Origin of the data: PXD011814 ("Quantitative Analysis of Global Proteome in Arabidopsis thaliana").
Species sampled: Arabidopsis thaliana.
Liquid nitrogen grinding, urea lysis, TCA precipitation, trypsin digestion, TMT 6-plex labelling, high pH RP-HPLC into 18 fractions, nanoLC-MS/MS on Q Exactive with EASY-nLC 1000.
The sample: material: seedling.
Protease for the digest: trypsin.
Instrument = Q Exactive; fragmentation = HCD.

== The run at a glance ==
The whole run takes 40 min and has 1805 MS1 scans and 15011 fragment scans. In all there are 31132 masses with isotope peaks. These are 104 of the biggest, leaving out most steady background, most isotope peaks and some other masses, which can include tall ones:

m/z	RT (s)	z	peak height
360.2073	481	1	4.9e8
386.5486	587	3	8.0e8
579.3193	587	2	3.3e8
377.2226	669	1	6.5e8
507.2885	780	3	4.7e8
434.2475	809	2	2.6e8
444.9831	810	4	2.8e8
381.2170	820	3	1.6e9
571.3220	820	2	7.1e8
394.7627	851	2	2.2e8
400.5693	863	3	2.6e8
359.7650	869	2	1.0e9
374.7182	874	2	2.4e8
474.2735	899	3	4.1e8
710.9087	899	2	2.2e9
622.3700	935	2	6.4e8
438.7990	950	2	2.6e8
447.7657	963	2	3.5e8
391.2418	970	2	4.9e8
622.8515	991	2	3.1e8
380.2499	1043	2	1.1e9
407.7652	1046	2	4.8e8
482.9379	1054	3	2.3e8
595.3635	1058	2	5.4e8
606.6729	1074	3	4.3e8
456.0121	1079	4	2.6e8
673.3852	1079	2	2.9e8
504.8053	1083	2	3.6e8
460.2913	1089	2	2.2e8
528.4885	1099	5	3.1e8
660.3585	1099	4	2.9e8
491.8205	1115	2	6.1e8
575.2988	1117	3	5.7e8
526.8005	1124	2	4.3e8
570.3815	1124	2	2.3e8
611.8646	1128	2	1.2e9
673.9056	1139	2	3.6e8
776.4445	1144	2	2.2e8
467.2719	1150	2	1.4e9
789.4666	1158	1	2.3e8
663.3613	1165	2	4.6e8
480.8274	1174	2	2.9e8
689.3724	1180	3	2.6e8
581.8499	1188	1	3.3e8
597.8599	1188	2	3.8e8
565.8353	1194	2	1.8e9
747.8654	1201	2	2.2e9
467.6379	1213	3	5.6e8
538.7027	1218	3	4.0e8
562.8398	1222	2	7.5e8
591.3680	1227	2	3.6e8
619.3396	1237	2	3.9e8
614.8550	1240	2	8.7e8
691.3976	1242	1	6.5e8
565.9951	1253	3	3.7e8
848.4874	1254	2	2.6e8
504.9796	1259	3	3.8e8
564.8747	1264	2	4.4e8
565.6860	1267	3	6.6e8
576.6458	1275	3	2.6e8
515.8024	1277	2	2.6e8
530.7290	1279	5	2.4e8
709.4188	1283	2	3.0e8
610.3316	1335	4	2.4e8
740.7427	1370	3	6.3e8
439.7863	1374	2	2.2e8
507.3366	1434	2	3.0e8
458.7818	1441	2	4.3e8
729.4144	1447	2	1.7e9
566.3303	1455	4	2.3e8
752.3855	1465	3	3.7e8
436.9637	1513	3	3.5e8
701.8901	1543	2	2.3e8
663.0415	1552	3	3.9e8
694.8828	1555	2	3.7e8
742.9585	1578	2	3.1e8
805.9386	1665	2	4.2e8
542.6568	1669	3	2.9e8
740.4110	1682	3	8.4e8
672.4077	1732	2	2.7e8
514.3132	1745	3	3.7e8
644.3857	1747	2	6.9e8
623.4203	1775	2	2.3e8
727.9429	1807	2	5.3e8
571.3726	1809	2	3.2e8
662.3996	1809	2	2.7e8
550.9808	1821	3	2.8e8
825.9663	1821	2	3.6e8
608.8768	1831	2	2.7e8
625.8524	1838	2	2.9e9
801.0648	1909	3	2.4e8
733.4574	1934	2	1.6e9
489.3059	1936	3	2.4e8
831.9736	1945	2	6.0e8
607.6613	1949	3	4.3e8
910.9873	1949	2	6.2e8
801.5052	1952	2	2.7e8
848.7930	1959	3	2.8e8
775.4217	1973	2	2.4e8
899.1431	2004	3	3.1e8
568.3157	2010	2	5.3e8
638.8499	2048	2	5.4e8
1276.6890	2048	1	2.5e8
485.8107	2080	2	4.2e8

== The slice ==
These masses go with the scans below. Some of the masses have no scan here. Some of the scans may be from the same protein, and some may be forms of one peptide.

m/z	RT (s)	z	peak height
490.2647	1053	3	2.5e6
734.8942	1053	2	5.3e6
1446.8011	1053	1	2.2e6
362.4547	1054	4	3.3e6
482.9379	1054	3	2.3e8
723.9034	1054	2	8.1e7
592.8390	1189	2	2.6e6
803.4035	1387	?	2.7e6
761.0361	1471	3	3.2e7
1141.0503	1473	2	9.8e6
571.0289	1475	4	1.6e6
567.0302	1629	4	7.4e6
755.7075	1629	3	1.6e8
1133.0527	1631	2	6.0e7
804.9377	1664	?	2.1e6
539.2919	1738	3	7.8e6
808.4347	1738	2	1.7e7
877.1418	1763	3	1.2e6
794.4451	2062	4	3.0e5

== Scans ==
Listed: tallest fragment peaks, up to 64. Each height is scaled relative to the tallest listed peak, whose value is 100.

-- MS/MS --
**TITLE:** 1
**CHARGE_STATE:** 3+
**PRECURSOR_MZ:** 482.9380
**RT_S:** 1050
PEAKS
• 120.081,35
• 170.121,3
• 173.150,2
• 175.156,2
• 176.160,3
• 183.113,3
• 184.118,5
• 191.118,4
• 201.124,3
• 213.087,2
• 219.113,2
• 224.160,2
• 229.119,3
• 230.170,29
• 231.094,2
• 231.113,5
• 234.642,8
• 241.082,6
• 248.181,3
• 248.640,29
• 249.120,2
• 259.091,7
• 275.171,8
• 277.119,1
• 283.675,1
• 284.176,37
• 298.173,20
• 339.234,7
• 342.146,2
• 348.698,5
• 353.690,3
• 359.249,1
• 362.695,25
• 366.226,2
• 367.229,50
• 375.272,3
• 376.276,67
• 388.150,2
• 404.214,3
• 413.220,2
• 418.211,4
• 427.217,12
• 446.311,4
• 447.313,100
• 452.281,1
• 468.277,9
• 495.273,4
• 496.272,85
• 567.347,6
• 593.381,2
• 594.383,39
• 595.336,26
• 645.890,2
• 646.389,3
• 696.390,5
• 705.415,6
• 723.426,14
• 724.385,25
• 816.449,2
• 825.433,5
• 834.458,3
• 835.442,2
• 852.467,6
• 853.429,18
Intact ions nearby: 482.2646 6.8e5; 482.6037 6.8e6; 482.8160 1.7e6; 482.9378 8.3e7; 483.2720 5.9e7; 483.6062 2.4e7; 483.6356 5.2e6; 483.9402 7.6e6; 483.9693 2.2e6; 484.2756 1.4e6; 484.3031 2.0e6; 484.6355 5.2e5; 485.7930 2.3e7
What each peak is: y1+ +K(tmt) at 376.276, y2+ +A at 447.313, y2++ at 224.160, y3+ +F at 594.383, y4+ +E at 723.426, y5+ +E at 852.467, b1+ +(tmt)-H at 367.229, b1++ at 184.118, b2+ +E at 496.272, b2++ at 248.640, b3+ +V at 595.336, b3++ at 298.173, b4+ +E at 724.385, b4++ at 362.695, b5+ +E at 853.429, b5++ at 427.217, y1-NH3+ at 359.249, y4-H2O+ at 705.415, y5-H2O+ at 834.458, y5-NH3+ at 835.442, b4-H2O++ at 353.690, b5-H2O++ at 418.211, a1+ at 339.234, a2+ at 468.277, a3+ at 567.347, a4+ at 696.390, a5+ at 825.433, int. FA-CO at 191.118, int. EV-CO at 201.124, int. FA at 219.113, int. EV at 229.119, int. EE-H2O at 241.082, int. EE at 259.091, int. EF at 277.119, F immonium at 120.081, cleaved tag at 230.170
Proposed sequence: (tmt)-HEVEEFAK(tmt), 99%

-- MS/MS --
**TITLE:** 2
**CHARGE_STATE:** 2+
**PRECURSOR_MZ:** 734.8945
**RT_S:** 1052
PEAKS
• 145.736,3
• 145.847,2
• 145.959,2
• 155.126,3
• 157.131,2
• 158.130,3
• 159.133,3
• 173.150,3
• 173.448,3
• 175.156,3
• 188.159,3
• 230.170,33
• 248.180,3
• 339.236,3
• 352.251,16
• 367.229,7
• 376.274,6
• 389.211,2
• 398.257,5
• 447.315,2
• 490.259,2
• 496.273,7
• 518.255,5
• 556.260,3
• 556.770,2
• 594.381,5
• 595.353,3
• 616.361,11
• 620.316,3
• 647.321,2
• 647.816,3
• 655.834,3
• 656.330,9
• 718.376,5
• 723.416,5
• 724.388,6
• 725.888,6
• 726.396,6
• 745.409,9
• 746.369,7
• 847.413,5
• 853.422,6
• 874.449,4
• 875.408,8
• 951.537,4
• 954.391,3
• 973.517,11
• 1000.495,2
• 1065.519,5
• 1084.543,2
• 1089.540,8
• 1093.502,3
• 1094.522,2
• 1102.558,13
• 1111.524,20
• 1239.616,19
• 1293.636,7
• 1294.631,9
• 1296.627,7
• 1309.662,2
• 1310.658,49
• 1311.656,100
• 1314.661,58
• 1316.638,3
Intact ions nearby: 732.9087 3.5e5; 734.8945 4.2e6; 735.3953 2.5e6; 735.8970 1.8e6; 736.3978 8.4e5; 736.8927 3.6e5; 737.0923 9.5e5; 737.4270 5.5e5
Relative to scan 1, this peptide measures about 21.98 Da heavier. Recurring here: that scan's b1+, b2+, b4+, y1+, y2+ and y3+. Shifted by that mass: that scan's b5+ to 875.408, y4+ to 745.409, y5+ to 874.449.
What each peak is: y1+ +K(tmt) at 376.274, y2+ +A at 447.315, y3+ +F at 594.381, y4+ +E(na) at 745.409, y5+ +E at 874.449, y6+ +V at 973.517, y7+ +E at 1102.558, b1+ +(tmt)-H at 367.229, b2+ +E at 496.273, b4+ +VE at 724.388, b5+ +E(na) at 875.408, b7+ +FA at 1093.502, y7-H2O+ at 1084.543, a1+ at 339.236, a5+ at 847.413, a7+ at 1065.519, prec-H2O++ at 725.888, cleaved tag at 230.170, prec-H2O++ isotope at 726.396
Proposed sequence: (tmt)-HEVEEFAK(tmt) with a sodium ion in place of a proton (+21.982 Da) (unlocalised), 90%

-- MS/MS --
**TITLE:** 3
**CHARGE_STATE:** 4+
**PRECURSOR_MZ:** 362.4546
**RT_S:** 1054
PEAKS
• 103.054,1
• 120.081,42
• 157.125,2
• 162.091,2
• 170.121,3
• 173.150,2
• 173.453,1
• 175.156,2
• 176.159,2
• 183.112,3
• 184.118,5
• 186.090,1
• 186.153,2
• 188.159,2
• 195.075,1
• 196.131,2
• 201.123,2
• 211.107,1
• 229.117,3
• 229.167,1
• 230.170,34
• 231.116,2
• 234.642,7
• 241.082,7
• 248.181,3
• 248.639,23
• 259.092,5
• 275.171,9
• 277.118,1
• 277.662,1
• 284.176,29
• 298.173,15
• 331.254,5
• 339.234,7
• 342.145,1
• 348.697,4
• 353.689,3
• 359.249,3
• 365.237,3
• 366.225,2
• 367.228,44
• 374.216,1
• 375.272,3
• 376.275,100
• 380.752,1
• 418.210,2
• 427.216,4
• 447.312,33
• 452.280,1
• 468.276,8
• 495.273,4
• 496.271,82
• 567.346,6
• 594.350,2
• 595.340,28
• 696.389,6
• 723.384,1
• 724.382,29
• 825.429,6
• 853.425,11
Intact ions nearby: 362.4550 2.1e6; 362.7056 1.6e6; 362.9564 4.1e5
Same neutral mass as scan 1, at another charge and at about the same time. Recurring here: scan 1's b2++, b3+, b3++, b4+, b5+, b5++, y1+ and y2+.
What each peak is: y1+ +K(tmt) at 376.275, y2+ +A at 447.312, b1+ +(tmt)-H at 367.228, b1++ at 184.118, b2+ +E at 496.271, b2++ at 248.639, b3+ +V at 595.340, b3++ at 298.173, b4+ +E at 724.382, b5+ +E at 853.425, b5++ at 427.216, y1-NH3+ at 359.249, b4-H2O++ at 353.689, b5-H2O++ at 418.210, a1+ at 339.234, a2+ at 468.276, a3+ at 567.346, a4+ at 696.389, a5+ at 825.429, int. EV-CO at 201.123, int. EV-H2O at 211.107, int. EV at 229.117, int. EE-H2O at 241.082, int. EE at 259.092, int. EF at 277.118, F immonium at 120.081, cleaved tag at 230.170
Proposed sequence: (tmt)-HEVEEFAK(tmt), 99%

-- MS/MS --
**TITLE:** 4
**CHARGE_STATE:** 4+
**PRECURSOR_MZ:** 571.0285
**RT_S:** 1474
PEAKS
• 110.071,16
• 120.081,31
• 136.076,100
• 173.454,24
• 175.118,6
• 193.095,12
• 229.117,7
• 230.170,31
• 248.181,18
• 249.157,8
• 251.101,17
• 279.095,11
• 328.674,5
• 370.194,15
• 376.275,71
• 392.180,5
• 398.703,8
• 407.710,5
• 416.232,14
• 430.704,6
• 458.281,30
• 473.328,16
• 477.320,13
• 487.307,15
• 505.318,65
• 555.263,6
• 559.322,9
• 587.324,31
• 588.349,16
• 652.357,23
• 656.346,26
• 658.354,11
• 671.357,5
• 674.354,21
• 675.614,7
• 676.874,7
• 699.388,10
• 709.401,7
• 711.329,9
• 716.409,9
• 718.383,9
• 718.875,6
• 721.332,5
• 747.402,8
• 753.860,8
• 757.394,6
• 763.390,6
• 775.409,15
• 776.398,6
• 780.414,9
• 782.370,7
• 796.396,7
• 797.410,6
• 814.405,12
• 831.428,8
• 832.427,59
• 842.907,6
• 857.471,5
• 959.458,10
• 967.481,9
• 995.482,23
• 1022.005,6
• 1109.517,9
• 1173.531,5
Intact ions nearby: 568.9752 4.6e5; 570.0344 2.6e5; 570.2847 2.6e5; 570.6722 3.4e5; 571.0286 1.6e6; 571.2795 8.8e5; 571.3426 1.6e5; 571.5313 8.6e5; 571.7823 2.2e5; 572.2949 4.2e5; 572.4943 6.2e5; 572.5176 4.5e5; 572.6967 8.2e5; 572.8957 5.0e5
What each peak is: y1+ +K(tmt) at 376.275, y2+ +E at 505.318, y3+ +M(ox) at 652.357, y4+ +Q at 780.414, y7+ +DYD at 1173.531, y10++ +GYI at 753.860, b2+ +(tmt)-LD at 458.281, b3+ +E at 587.324, b4+ +S at 674.354, b5+ +T at 775.409, b6+ +G at 832.427, b7+ +Y at 995.482, y2-H2O+ at 487.307, y4-CH4SO+ at 716.409, y4-NH3+ at 763.390, b4-H2O+ at 656.346, b5-H2O+ at 757.394, b6-H2O+ at 814.405, a3+ at 559.322, int. ID at 229.117, int. DY-CO at 251.101, int. DY at 279.095, int. YID at 392.180, Y immonium at 136.076, cleaved tag at 230.170
Proposed sequence: (tmt)-LDESTGYIDYDQM(ox)EK(tmt), 99%

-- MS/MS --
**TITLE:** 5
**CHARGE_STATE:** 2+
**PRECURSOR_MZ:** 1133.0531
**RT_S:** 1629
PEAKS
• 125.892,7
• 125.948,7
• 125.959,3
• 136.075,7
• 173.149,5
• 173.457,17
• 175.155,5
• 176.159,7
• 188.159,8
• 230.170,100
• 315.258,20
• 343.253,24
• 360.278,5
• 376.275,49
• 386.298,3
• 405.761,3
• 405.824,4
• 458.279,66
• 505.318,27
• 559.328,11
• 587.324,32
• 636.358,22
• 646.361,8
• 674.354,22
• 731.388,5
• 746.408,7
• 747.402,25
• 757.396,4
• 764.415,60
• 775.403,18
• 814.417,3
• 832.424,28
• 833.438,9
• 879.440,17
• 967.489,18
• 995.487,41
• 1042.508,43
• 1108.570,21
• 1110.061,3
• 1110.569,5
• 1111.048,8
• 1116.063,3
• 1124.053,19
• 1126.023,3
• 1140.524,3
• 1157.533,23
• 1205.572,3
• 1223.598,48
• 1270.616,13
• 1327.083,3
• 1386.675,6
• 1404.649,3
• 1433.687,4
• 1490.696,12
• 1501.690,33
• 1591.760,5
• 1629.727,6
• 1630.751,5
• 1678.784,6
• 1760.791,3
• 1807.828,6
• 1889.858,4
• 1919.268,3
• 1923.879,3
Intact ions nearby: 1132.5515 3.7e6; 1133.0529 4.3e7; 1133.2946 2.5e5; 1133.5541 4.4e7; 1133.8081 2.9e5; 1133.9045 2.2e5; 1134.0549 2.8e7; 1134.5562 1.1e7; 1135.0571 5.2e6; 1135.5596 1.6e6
Relative to scan 4, this peptide measures about 15.99 Da lighter. Shared peaks include scan 4's b2+, b3+, b4+, b5+, b6+, b7+, y1+ and y2+. Shifted by that mass: scan 4's y3+ to 636.358, y4+ to 764.415, y7+ to 1157.533.
What each peak is: y1+ +K(tmt) at 376.275, y2+ +E at 505.318, y3+ +M at 636.358, y4+ +Q at 764.415, y5+ +D at 879.440, y6+ +Y at 1042.508, y7+ +D at 1157.533, y8+ +I at 1270.616, y9+ +Y at 1433.687, y10+ +G at 1490.696, y11+ +T at 1591.760, y12+ +S at 1678.784, y13+ +E at 1807.828, b1+ +(tmt)-L at 343.253, b2+ +D at 458.279, b3+ +E at 587.324, b4+ +S at 674.354, b5+ +T at 775.403, b6+ +G at 832.424, b7+ +Y at 995.487, b8+ +I at 1108.570, b9+ +D at 1223.598, b10+ +Y at 1386.675, b11+ +D at 1501.690, b13+ +QM at 1760.791, y4-H2O+ at 746.408, b5-H2O+ at 757.396, b6-H2O+ at 814.417, a1+ at 315.258, a3+ at 559.328, a4+ at 646.361, a7+ at 967.489, prec-H2O++ at 1124.053, Y immonium at 136.075, cleaved tag at 230.170
Proposed sequence: (tmt)-LDESTGYIDYDQMEK(tmt), 99%

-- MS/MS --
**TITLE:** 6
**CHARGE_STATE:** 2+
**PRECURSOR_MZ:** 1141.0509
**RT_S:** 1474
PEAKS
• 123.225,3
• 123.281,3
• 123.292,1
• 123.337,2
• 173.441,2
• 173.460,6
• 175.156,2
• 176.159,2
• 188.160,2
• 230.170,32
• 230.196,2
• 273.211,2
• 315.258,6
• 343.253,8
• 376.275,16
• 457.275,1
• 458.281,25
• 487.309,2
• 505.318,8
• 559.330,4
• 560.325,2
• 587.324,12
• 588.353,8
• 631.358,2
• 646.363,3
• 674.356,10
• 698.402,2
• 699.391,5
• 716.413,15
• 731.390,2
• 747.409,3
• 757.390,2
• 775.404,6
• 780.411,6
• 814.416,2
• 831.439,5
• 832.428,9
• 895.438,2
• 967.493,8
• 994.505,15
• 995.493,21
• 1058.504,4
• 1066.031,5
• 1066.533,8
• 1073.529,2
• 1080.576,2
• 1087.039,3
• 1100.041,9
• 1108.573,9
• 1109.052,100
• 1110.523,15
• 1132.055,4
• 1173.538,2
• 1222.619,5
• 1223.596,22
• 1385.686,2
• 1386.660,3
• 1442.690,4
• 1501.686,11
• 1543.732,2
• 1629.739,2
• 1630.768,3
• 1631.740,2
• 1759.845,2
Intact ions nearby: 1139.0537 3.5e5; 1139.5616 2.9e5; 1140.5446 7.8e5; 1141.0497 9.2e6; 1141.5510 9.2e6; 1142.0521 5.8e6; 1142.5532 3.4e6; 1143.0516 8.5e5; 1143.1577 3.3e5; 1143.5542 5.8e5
The same neutral mass as scan 4, at another charge and at about the same time. Shared peaks include that scan's b4+, b5+, b6+, b7+, y1+, y2+, y4+ and y7+.
What each peak is: y1+ +K(tmt) at 376.275, y2+ +E at 505.318, y4+ +QM(ox) at 780.411, y5+ +D at 895.438, y6+ +Y at 1058.504, y7+ +D at 1173.538, b1+ +(tmt)-L at 343.253, b2+ +D at 458.281, b3+ +E at 587.324, b4+ +S at 674.356, b5+ +T at 775.404, b6+ +G at 832.428, b7+ +Y at 995.493, b8+ +I at 1108.573, b9+ +D at 1223.596, b10+ +Y at 1386.660, b11+ +D at 1501.686, b12+ +Q at 1629.739, y2-H2O+ at 487.309, y3-CH4SO+ at 588.353, y4-CH4SO+ at 716.413, y5-CH4SO+ at 831.439, y6-CH4SO+ at 994.505, y8-CH4SO+ at 1222.619, y9-CH4SO+ at 1385.686, y10-CH4SO+ at 1442.690, b5-H2O+ at 757.390, b6-H2O+ at 814.416, a1+ at 315.258, a3+ at 559.330, a4+ at 646.363, a5+ at 747.409, a7+ at 967.493, a8+ at 1080.576, prec-CH4SO++ at 1109.052, prec-H2O++ at 1132.055, cleaved tag at 230.170
Proposed sequence: (tmt)-LDESTGYIDYDQM(ox)EK(tmt), 99%

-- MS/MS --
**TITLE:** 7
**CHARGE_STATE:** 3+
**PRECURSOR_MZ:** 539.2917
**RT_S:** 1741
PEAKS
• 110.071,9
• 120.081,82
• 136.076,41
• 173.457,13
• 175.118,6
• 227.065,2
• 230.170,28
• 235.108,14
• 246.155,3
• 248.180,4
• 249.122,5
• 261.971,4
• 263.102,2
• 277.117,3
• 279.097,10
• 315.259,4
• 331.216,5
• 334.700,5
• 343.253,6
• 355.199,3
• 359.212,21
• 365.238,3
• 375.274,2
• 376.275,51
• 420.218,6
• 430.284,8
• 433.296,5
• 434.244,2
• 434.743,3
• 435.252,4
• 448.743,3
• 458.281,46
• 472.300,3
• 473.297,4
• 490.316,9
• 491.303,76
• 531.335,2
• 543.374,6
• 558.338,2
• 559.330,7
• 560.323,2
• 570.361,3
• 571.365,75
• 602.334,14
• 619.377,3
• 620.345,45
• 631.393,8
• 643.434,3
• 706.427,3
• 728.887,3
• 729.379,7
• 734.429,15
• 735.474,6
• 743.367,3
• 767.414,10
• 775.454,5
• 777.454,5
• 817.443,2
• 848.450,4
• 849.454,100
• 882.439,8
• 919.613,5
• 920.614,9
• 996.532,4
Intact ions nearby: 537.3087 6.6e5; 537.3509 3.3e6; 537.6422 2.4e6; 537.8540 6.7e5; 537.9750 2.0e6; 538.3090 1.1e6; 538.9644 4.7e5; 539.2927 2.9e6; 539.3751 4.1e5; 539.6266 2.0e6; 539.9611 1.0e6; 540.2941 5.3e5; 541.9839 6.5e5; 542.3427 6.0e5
What each peak is: y1+ +K(tmt) at 376.275, y2+ +D at 491.303, y2++ at 246.155, y3+ +E at 620.345, y4+ +F at 767.414, y5+ +D at 882.439, b1+ +(tmt)-E at 359.212, b2+ +V at 458.281, b3+ +L at 571.365, b4+ +Y at 734.429, b5+ +D at 849.454, b6+ +F at 996.532, y2-H2O+ at 473.297, y3-H2O+ at 602.334, a1+ at 331.216, a2+ at 430.284, a3+ at 543.374, int. DF-CO at 235.108, int. FE-CO at 249.122, int. DF at 263.102, int. FE at 277.117, int. YD at 279.097, F immonium at 120.081, Y immonium at 136.076, cleaved tag at 230.170
Proposed sequence: (tmt)-EVLYDFEDK(tmt), 99%

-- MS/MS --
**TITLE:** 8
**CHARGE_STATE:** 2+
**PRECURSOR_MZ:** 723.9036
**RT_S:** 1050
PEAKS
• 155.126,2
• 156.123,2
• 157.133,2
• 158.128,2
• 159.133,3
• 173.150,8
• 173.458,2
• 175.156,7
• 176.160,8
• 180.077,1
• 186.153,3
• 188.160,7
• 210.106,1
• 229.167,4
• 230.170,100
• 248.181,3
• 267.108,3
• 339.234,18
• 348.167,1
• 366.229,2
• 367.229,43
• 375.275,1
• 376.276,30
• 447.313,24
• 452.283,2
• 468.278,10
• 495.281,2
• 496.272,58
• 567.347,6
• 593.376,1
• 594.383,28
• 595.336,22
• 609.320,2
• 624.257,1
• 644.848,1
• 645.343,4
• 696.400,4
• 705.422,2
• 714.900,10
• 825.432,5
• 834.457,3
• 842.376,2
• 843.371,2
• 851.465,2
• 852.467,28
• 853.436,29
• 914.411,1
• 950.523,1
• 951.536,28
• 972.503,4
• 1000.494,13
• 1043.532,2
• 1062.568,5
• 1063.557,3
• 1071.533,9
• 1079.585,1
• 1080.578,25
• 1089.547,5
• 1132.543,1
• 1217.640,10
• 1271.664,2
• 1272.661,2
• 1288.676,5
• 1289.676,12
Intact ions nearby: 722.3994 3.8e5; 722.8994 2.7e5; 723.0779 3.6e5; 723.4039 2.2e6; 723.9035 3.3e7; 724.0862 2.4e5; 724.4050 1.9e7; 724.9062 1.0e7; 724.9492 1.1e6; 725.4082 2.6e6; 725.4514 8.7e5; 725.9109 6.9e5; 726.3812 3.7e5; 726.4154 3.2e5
The same neutral mass as scan 1, at another charge and at about the same time. The peaks in common include scan 1's b1+, b2+, b3+, y1+, y2+, y3+ and y5+.
What each peak is: y1+ +K(tmt) at 376.276, y2+ +A at 447.313, y3+ +F at 594.383, y5+ +EE at 852.467, y6+ +V at 951.536, y7+ +E at 1080.578, b1+ +(tmt)-H at 367.229, b2+ +E at 496.272, b3+ +V at 595.336, b6+ +EEF at 1000.494, b7+ +A at 1071.533, y5-H2O+ at 834.457, y7-H2O+ at 1062.568, y7-NH3+ at 1063.557, a1+ at 339.234, a2+ at 468.278, a3+ at 567.347, a6+ at 972.503, a7+ at 1043.532, prec-H2O++ at 714.900, cleaved tag at 230.170
Proposed sequence: (tmt)-HEVEEFAK(tmt), 99%

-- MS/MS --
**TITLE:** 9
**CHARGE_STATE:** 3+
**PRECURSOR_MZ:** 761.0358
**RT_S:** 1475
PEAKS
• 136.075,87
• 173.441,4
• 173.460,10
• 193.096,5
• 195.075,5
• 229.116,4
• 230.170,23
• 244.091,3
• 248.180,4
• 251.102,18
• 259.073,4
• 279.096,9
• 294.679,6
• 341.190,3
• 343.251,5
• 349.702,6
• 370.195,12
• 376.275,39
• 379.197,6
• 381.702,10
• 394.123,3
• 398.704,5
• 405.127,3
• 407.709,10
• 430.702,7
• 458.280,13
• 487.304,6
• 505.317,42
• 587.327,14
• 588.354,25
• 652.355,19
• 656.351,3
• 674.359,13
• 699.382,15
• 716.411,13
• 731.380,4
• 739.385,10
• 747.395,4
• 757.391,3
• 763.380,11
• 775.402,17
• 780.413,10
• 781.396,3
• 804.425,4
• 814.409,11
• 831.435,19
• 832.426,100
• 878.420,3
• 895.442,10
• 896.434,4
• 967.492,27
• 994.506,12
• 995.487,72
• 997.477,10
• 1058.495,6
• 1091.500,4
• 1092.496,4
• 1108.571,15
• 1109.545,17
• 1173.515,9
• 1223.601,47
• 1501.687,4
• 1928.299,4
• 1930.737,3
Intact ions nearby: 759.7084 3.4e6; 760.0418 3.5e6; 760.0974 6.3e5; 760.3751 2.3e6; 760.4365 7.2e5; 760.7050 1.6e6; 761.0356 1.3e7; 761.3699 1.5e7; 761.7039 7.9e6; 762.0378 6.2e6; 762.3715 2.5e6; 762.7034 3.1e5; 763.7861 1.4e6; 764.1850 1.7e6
The same neutral mass as scan 4, at another charge and at about the same time. Recurring here: scan 4's b5+, b6+, b7+, y1+, y2+, y3+, y4+ and y7+.
What each peak is: y1+ +K(tmt) at 376.275, y2+ +E at 505.317, y3+ +M(ox) at 652.355, y4+ +Q at 780.413, y5+ +D at 895.442, y6+ +Y at 1058.495, y7+ +D at 1173.515, b1+ +(tmt)-L at 343.251, b2+ +D at 458.280, b3+ +E at 587.327, b4+ +S at 674.359, b5+ +T at 775.402, b6+ +G at 832.426, b7+ +Y at 995.487, b8+ +I at 1108.571, b9+ +D at 1223.601, b11+ +YD at 1501.687, y2-H2O+ at 487.304, y3-CH4SO+ at 588.354, y4-CH4SO+ at 716.411, y4-NH3+ at 763.380, y4-H2O++ at 381.702, y5-CH4SO+ at 831.435, y5-NH3+ at 878.420, y6-CH4SO+ at 994.506, b4-H2O+ at 656.351, b5-H2O+ at 757.391, b6-H2O+ at 814.409, a6+ at 804.425, a7+ at 967.492, int. ID at 229.116, int. DQ at 244.091, int. DY-CO at 251.102, int. DY at 279.096, int. DYD at 394.123, Y immonium at 136.075, cleaved tag at 230.170
Proposed sequence: (tmt)-LDESTGYIDYDQM(ox)EK(tmt), 99%

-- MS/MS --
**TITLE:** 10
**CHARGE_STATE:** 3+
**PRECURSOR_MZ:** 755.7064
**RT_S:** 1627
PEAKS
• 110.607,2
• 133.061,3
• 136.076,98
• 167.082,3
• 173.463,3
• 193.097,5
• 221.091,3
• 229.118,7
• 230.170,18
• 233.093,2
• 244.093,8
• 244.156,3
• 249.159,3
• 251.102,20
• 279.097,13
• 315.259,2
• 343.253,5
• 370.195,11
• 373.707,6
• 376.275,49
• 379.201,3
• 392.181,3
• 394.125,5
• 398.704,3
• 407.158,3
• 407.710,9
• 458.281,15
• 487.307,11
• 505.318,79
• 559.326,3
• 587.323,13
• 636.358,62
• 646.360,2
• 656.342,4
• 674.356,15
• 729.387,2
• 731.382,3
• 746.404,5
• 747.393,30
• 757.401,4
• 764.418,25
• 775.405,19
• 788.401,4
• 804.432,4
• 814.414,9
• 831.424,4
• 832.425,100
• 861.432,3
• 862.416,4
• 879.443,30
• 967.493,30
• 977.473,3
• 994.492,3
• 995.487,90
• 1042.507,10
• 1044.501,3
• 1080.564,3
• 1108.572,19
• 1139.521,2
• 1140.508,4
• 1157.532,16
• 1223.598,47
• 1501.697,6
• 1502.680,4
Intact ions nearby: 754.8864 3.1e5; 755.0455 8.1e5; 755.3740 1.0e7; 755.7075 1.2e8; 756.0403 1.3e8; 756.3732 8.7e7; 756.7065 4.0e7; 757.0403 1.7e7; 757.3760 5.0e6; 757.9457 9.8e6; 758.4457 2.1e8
Same neutral mass as scan 5, at another charge and at about the same time. The peaks in common include scan 5's b11+, y1+, y2+, y3+, y4+, y5+, y6+ and y7+.
What each peak is: y1+ +K(tmt) at 376.275, y2+ +E at 505.318, y3+ +M at 636.358, y4+ +Q at 764.418, y5+ +D at 879.443, y6+ +Y at 1042.507, y7+ +D at 1157.532, b1+ +(tmt)-L at 343.253, b2+ +D at 458.281, b3+ +E at 587.323, b4+ +S at 674.356, b5+ +T at 775.405, b6+ +G at 832.425, b7+ +Y at 995.487, b8+ +I at 1108.572, b9+ +D at 1223.598, b11+ +YD at 1501.697, y2-H2O+ at 487.307, y2-H2O++ at 244.156, y4-H2O+ at 746.404, y4-NH3+ at 747.393, y4-H2O++ at 373.707, y5-H2O+ at 861.432, y5-NH3+ at 862.416, y7-H2O+ at 1139.521, y7-NH3+ at 1140.508, b4-H2O+ at 656.342, b6-H2O+ at 814.414, b7-H2O+ at 977.473, a1+ at 315.259, a3+ at 559.326, a4+ at 646.360, a6+ at 804.432, a7+ at 967.493, int. GY-CO at 193.097, int. GY at 221.091, int. ID at 229.118, int. DQ at 244.093, int. DY-CO at 251.102, int. DY at 279.097, int. YID at 392.181, int. DYD at 394.125, int. YDQ at 407.158, Y immonium at 136.076, cleaved tag at 230.170
Proposed sequence: (tmt)-LDESTGYIDYDQMEK(tmt), 99%

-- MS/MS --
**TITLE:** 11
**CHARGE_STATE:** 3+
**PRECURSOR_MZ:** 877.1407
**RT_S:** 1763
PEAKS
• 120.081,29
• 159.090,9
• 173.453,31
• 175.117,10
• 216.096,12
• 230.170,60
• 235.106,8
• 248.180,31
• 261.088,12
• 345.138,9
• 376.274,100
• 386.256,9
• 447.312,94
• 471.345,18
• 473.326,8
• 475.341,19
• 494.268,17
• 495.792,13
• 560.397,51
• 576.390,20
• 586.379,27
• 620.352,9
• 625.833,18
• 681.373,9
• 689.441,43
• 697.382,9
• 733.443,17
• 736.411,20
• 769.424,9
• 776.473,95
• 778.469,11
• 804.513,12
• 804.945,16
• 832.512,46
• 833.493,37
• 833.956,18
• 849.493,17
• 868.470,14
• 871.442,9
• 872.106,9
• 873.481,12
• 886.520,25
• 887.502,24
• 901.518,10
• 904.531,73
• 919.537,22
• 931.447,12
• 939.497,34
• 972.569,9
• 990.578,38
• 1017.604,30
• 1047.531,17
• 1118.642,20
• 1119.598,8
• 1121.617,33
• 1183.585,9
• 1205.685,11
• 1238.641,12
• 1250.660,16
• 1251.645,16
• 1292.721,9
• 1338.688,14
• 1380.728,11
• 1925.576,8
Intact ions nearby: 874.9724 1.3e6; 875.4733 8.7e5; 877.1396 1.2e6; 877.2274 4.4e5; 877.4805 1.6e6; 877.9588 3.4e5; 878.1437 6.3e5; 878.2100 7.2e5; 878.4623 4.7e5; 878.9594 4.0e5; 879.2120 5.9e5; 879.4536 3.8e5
What each peak is: y1+ +K(tmt) at 376.274, y2+ +A at 447.312, y3+ +I at 560.397, y4+ +E at 689.441, y5+ +S at 776.473, y6+ +Q at 904.531, y7+ +I at 1017.604, y8+ +T at 1118.642, y9+ +S at 1205.685, y10+ +S at 1292.721, b2+ +LK(tmt) at 471.345, b3+ +D at 586.379, b4+ +F at 733.443, b5+ +V at 832.512, b6+ +S at 919.537, b7+ +A at 990.578, b7++ at 495.792, b8+ +M at 1121.617, b9+ +E at 1250.660, b9++ at 625.833, y6-H2O+ at 886.520, y6-NH3+ at 887.502, y11-H2O++ at 681.373, b6-H2O+ at 901.518, b7-H2O+ at 972.569, a5+ at 804.513, int. QS at 216.096, int. ME at 261.088, int. QSE at 345.138, F immonium at 120.081, cleaved tag at 230.170
Proposed sequence: LK(tmt)DFVSAMESSSTIQSEIAK(tmt), 99%

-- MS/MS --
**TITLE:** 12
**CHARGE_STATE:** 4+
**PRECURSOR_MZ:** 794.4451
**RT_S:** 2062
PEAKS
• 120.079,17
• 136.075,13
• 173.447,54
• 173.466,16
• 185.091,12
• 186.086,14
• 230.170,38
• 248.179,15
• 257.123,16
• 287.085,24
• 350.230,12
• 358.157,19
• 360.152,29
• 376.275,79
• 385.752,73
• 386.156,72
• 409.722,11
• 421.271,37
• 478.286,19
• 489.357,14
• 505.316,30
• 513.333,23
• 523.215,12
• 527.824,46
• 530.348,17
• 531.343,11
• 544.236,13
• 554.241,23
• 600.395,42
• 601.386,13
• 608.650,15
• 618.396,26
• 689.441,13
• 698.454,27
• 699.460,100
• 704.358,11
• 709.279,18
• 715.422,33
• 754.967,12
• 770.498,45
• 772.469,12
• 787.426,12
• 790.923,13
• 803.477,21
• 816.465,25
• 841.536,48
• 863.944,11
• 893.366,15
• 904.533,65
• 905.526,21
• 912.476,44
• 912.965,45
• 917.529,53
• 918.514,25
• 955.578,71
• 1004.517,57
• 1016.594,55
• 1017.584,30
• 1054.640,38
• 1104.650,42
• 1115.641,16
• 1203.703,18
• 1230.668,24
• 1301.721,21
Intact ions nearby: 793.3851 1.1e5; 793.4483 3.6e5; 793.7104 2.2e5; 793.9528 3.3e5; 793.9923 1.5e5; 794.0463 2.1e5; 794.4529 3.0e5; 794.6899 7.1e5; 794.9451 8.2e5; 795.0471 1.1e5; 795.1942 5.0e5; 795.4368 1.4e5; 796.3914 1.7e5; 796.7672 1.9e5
What each peak is: y1+ +K(tmt) at 376.275, y2+ +H at 513.333, y4+ +TT at 715.422, y5+ +T at 816.465, y6+ +T at 917.529, y7+ +V at 1016.594, y8+ +V at 1115.641, y9+ +D at 1230.668, y10+ +A at 1301.721, y13++ +FDY at 863.944, y14++ +P at 912.476, y14+++ at 608.650, y16++ +PS at 1004.517, b4+ at 600.395, b5+ +V at 699.460, b6+ +A at 770.498, b7+ +A at 841.536, b8+ +N at 955.578, b9+ +V at 1054.640, int. PS at 185.091, int. AN at 186.086, int. AAN at 257.123, int. PFD at 360.152, int. PFDY at 523.215, int. PSPFD at 544.236, int. PFDYAD at 709.279, F immonium at 120.079, Y immonium at 136.075, cleaved tag at 230.170
Proposed sequence: (tmt)-ISGLVAANVIPSPFDYADVVTTTTHK(tmt), 99%

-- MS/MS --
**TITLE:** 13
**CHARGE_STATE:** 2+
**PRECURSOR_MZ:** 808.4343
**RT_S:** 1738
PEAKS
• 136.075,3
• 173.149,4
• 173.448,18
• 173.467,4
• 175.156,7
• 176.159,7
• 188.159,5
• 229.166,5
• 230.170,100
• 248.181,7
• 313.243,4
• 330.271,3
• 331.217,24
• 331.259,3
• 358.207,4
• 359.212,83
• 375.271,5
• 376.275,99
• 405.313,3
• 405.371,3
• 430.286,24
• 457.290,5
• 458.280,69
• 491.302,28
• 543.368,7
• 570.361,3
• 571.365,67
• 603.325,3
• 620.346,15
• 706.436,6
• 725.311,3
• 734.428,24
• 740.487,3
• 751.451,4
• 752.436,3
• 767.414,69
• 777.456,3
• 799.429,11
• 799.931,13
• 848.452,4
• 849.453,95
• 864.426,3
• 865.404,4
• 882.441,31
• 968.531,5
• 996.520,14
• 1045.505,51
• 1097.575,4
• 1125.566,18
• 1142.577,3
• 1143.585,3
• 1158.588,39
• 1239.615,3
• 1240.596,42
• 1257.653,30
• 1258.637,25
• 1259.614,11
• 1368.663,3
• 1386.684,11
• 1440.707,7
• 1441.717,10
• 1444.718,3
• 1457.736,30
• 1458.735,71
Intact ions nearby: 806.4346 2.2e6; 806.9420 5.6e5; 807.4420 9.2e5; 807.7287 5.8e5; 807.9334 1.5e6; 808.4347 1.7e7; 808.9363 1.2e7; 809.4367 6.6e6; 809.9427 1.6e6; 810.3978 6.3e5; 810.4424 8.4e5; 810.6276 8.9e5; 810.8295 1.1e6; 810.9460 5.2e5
Same neutral mass as scan 7, in a different charge state and at about the same time. Recurring here: scan 7's b4+, b5+, b6+, y1+, y2+, y3+, y4+ and y5+.
What each peak is: y1+ +K(tmt) at 376.275, y2+ +D at 491.302, y3+ +E at 620.346, y4+ +F at 767.414, y5+ +D at 882.441, y6+ +Y at 1045.505, y7+ +L at 1158.588, y8+ +V at 1257.653, b1+ +(tmt)-E at 359.212, b2+ +V at 458.280, b3+ +L at 571.365, b4+ +Y at 734.428, b5+ +D at 849.453, b6+ +F at 996.520, b7+ +E at 1125.566, b8+ +D at 1240.596, y5-H2O+ at 864.426, a1+ at 331.217, a2+ at 430.286, a3+ at 543.368, a4+ at 706.436, a6+ at 968.531, a7+ at 1097.575, prec-H2O++ at 799.429, Y immonium at 136.075, cleaved tag at 230.170, prec-H2O++ isotope at 799.931
Proposed sequence: (tmt)-EVLYDFEDK(tmt), 99%

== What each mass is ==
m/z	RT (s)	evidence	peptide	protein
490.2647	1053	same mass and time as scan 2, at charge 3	(tmt)-HEVEEFAK(tmt) with a sodium ion in place of a proton (+21.982 Da) (unlocalised)	SHM1
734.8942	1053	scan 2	(tmt)-HEVEEFAK(tmt) with a sodium ion in place of a proton (+21.982 Da); the site is not settled	SHM1
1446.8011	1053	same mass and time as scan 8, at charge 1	(tmt)-HEVEEFAK(tmt)	SHM1
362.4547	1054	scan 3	(tmt)-HEVEEFAK(tmt)	SHM1
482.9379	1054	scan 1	(tmt)-HEVEEFAK(tmt)	SHM1
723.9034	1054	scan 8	(tmt)-HEVEEFAK(tmt)	SHM1
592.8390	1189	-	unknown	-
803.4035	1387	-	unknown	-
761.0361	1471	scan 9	(tmt)-LDESTGYIDYDQM(ox)EK(tmt)	SHM1
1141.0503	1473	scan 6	(tmt)-LDESTGYIDYDQM(ox)EK(tmt)	SHM1
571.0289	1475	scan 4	(tmt)-LDESTGYIDYDQM(ox)EK(tmt)	SHM1
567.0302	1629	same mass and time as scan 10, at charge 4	(tmt)-LDESTGYIDYDQMEK(tmt)	SHM1
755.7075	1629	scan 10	(tmt)-LDESTGYIDYDQMEK(tmt)	SHM1
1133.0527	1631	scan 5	(tmt)-LDESTGYIDYDQMEK(tmt)	SHM1
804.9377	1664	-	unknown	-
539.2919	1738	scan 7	(tmt)-EVLYDFEDK(tmt)	SHM1
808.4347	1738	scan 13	(tmt)-EVLYDFEDK(tmt)	SHM1
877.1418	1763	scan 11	LK(tmt)DFVSAMESSSTIQSEIAK(tmt)	SHM1
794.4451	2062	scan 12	(tmt)-ISGLVAANVIPSPFDYADVVTTTTHK(tmt)	SHM1

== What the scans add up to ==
- Scans 1, 2, 3, 4, 5, 6, 7, 8, 9, 10, 11, 12 and 13: 5 peptides of Serine hydroxymethyltransferase 1, mitochondrial (SHM1, Q9SZJ5). These scans cover residues 203-217, 261-286, 311-319, 472-491 and 494-501 of its 517 residues.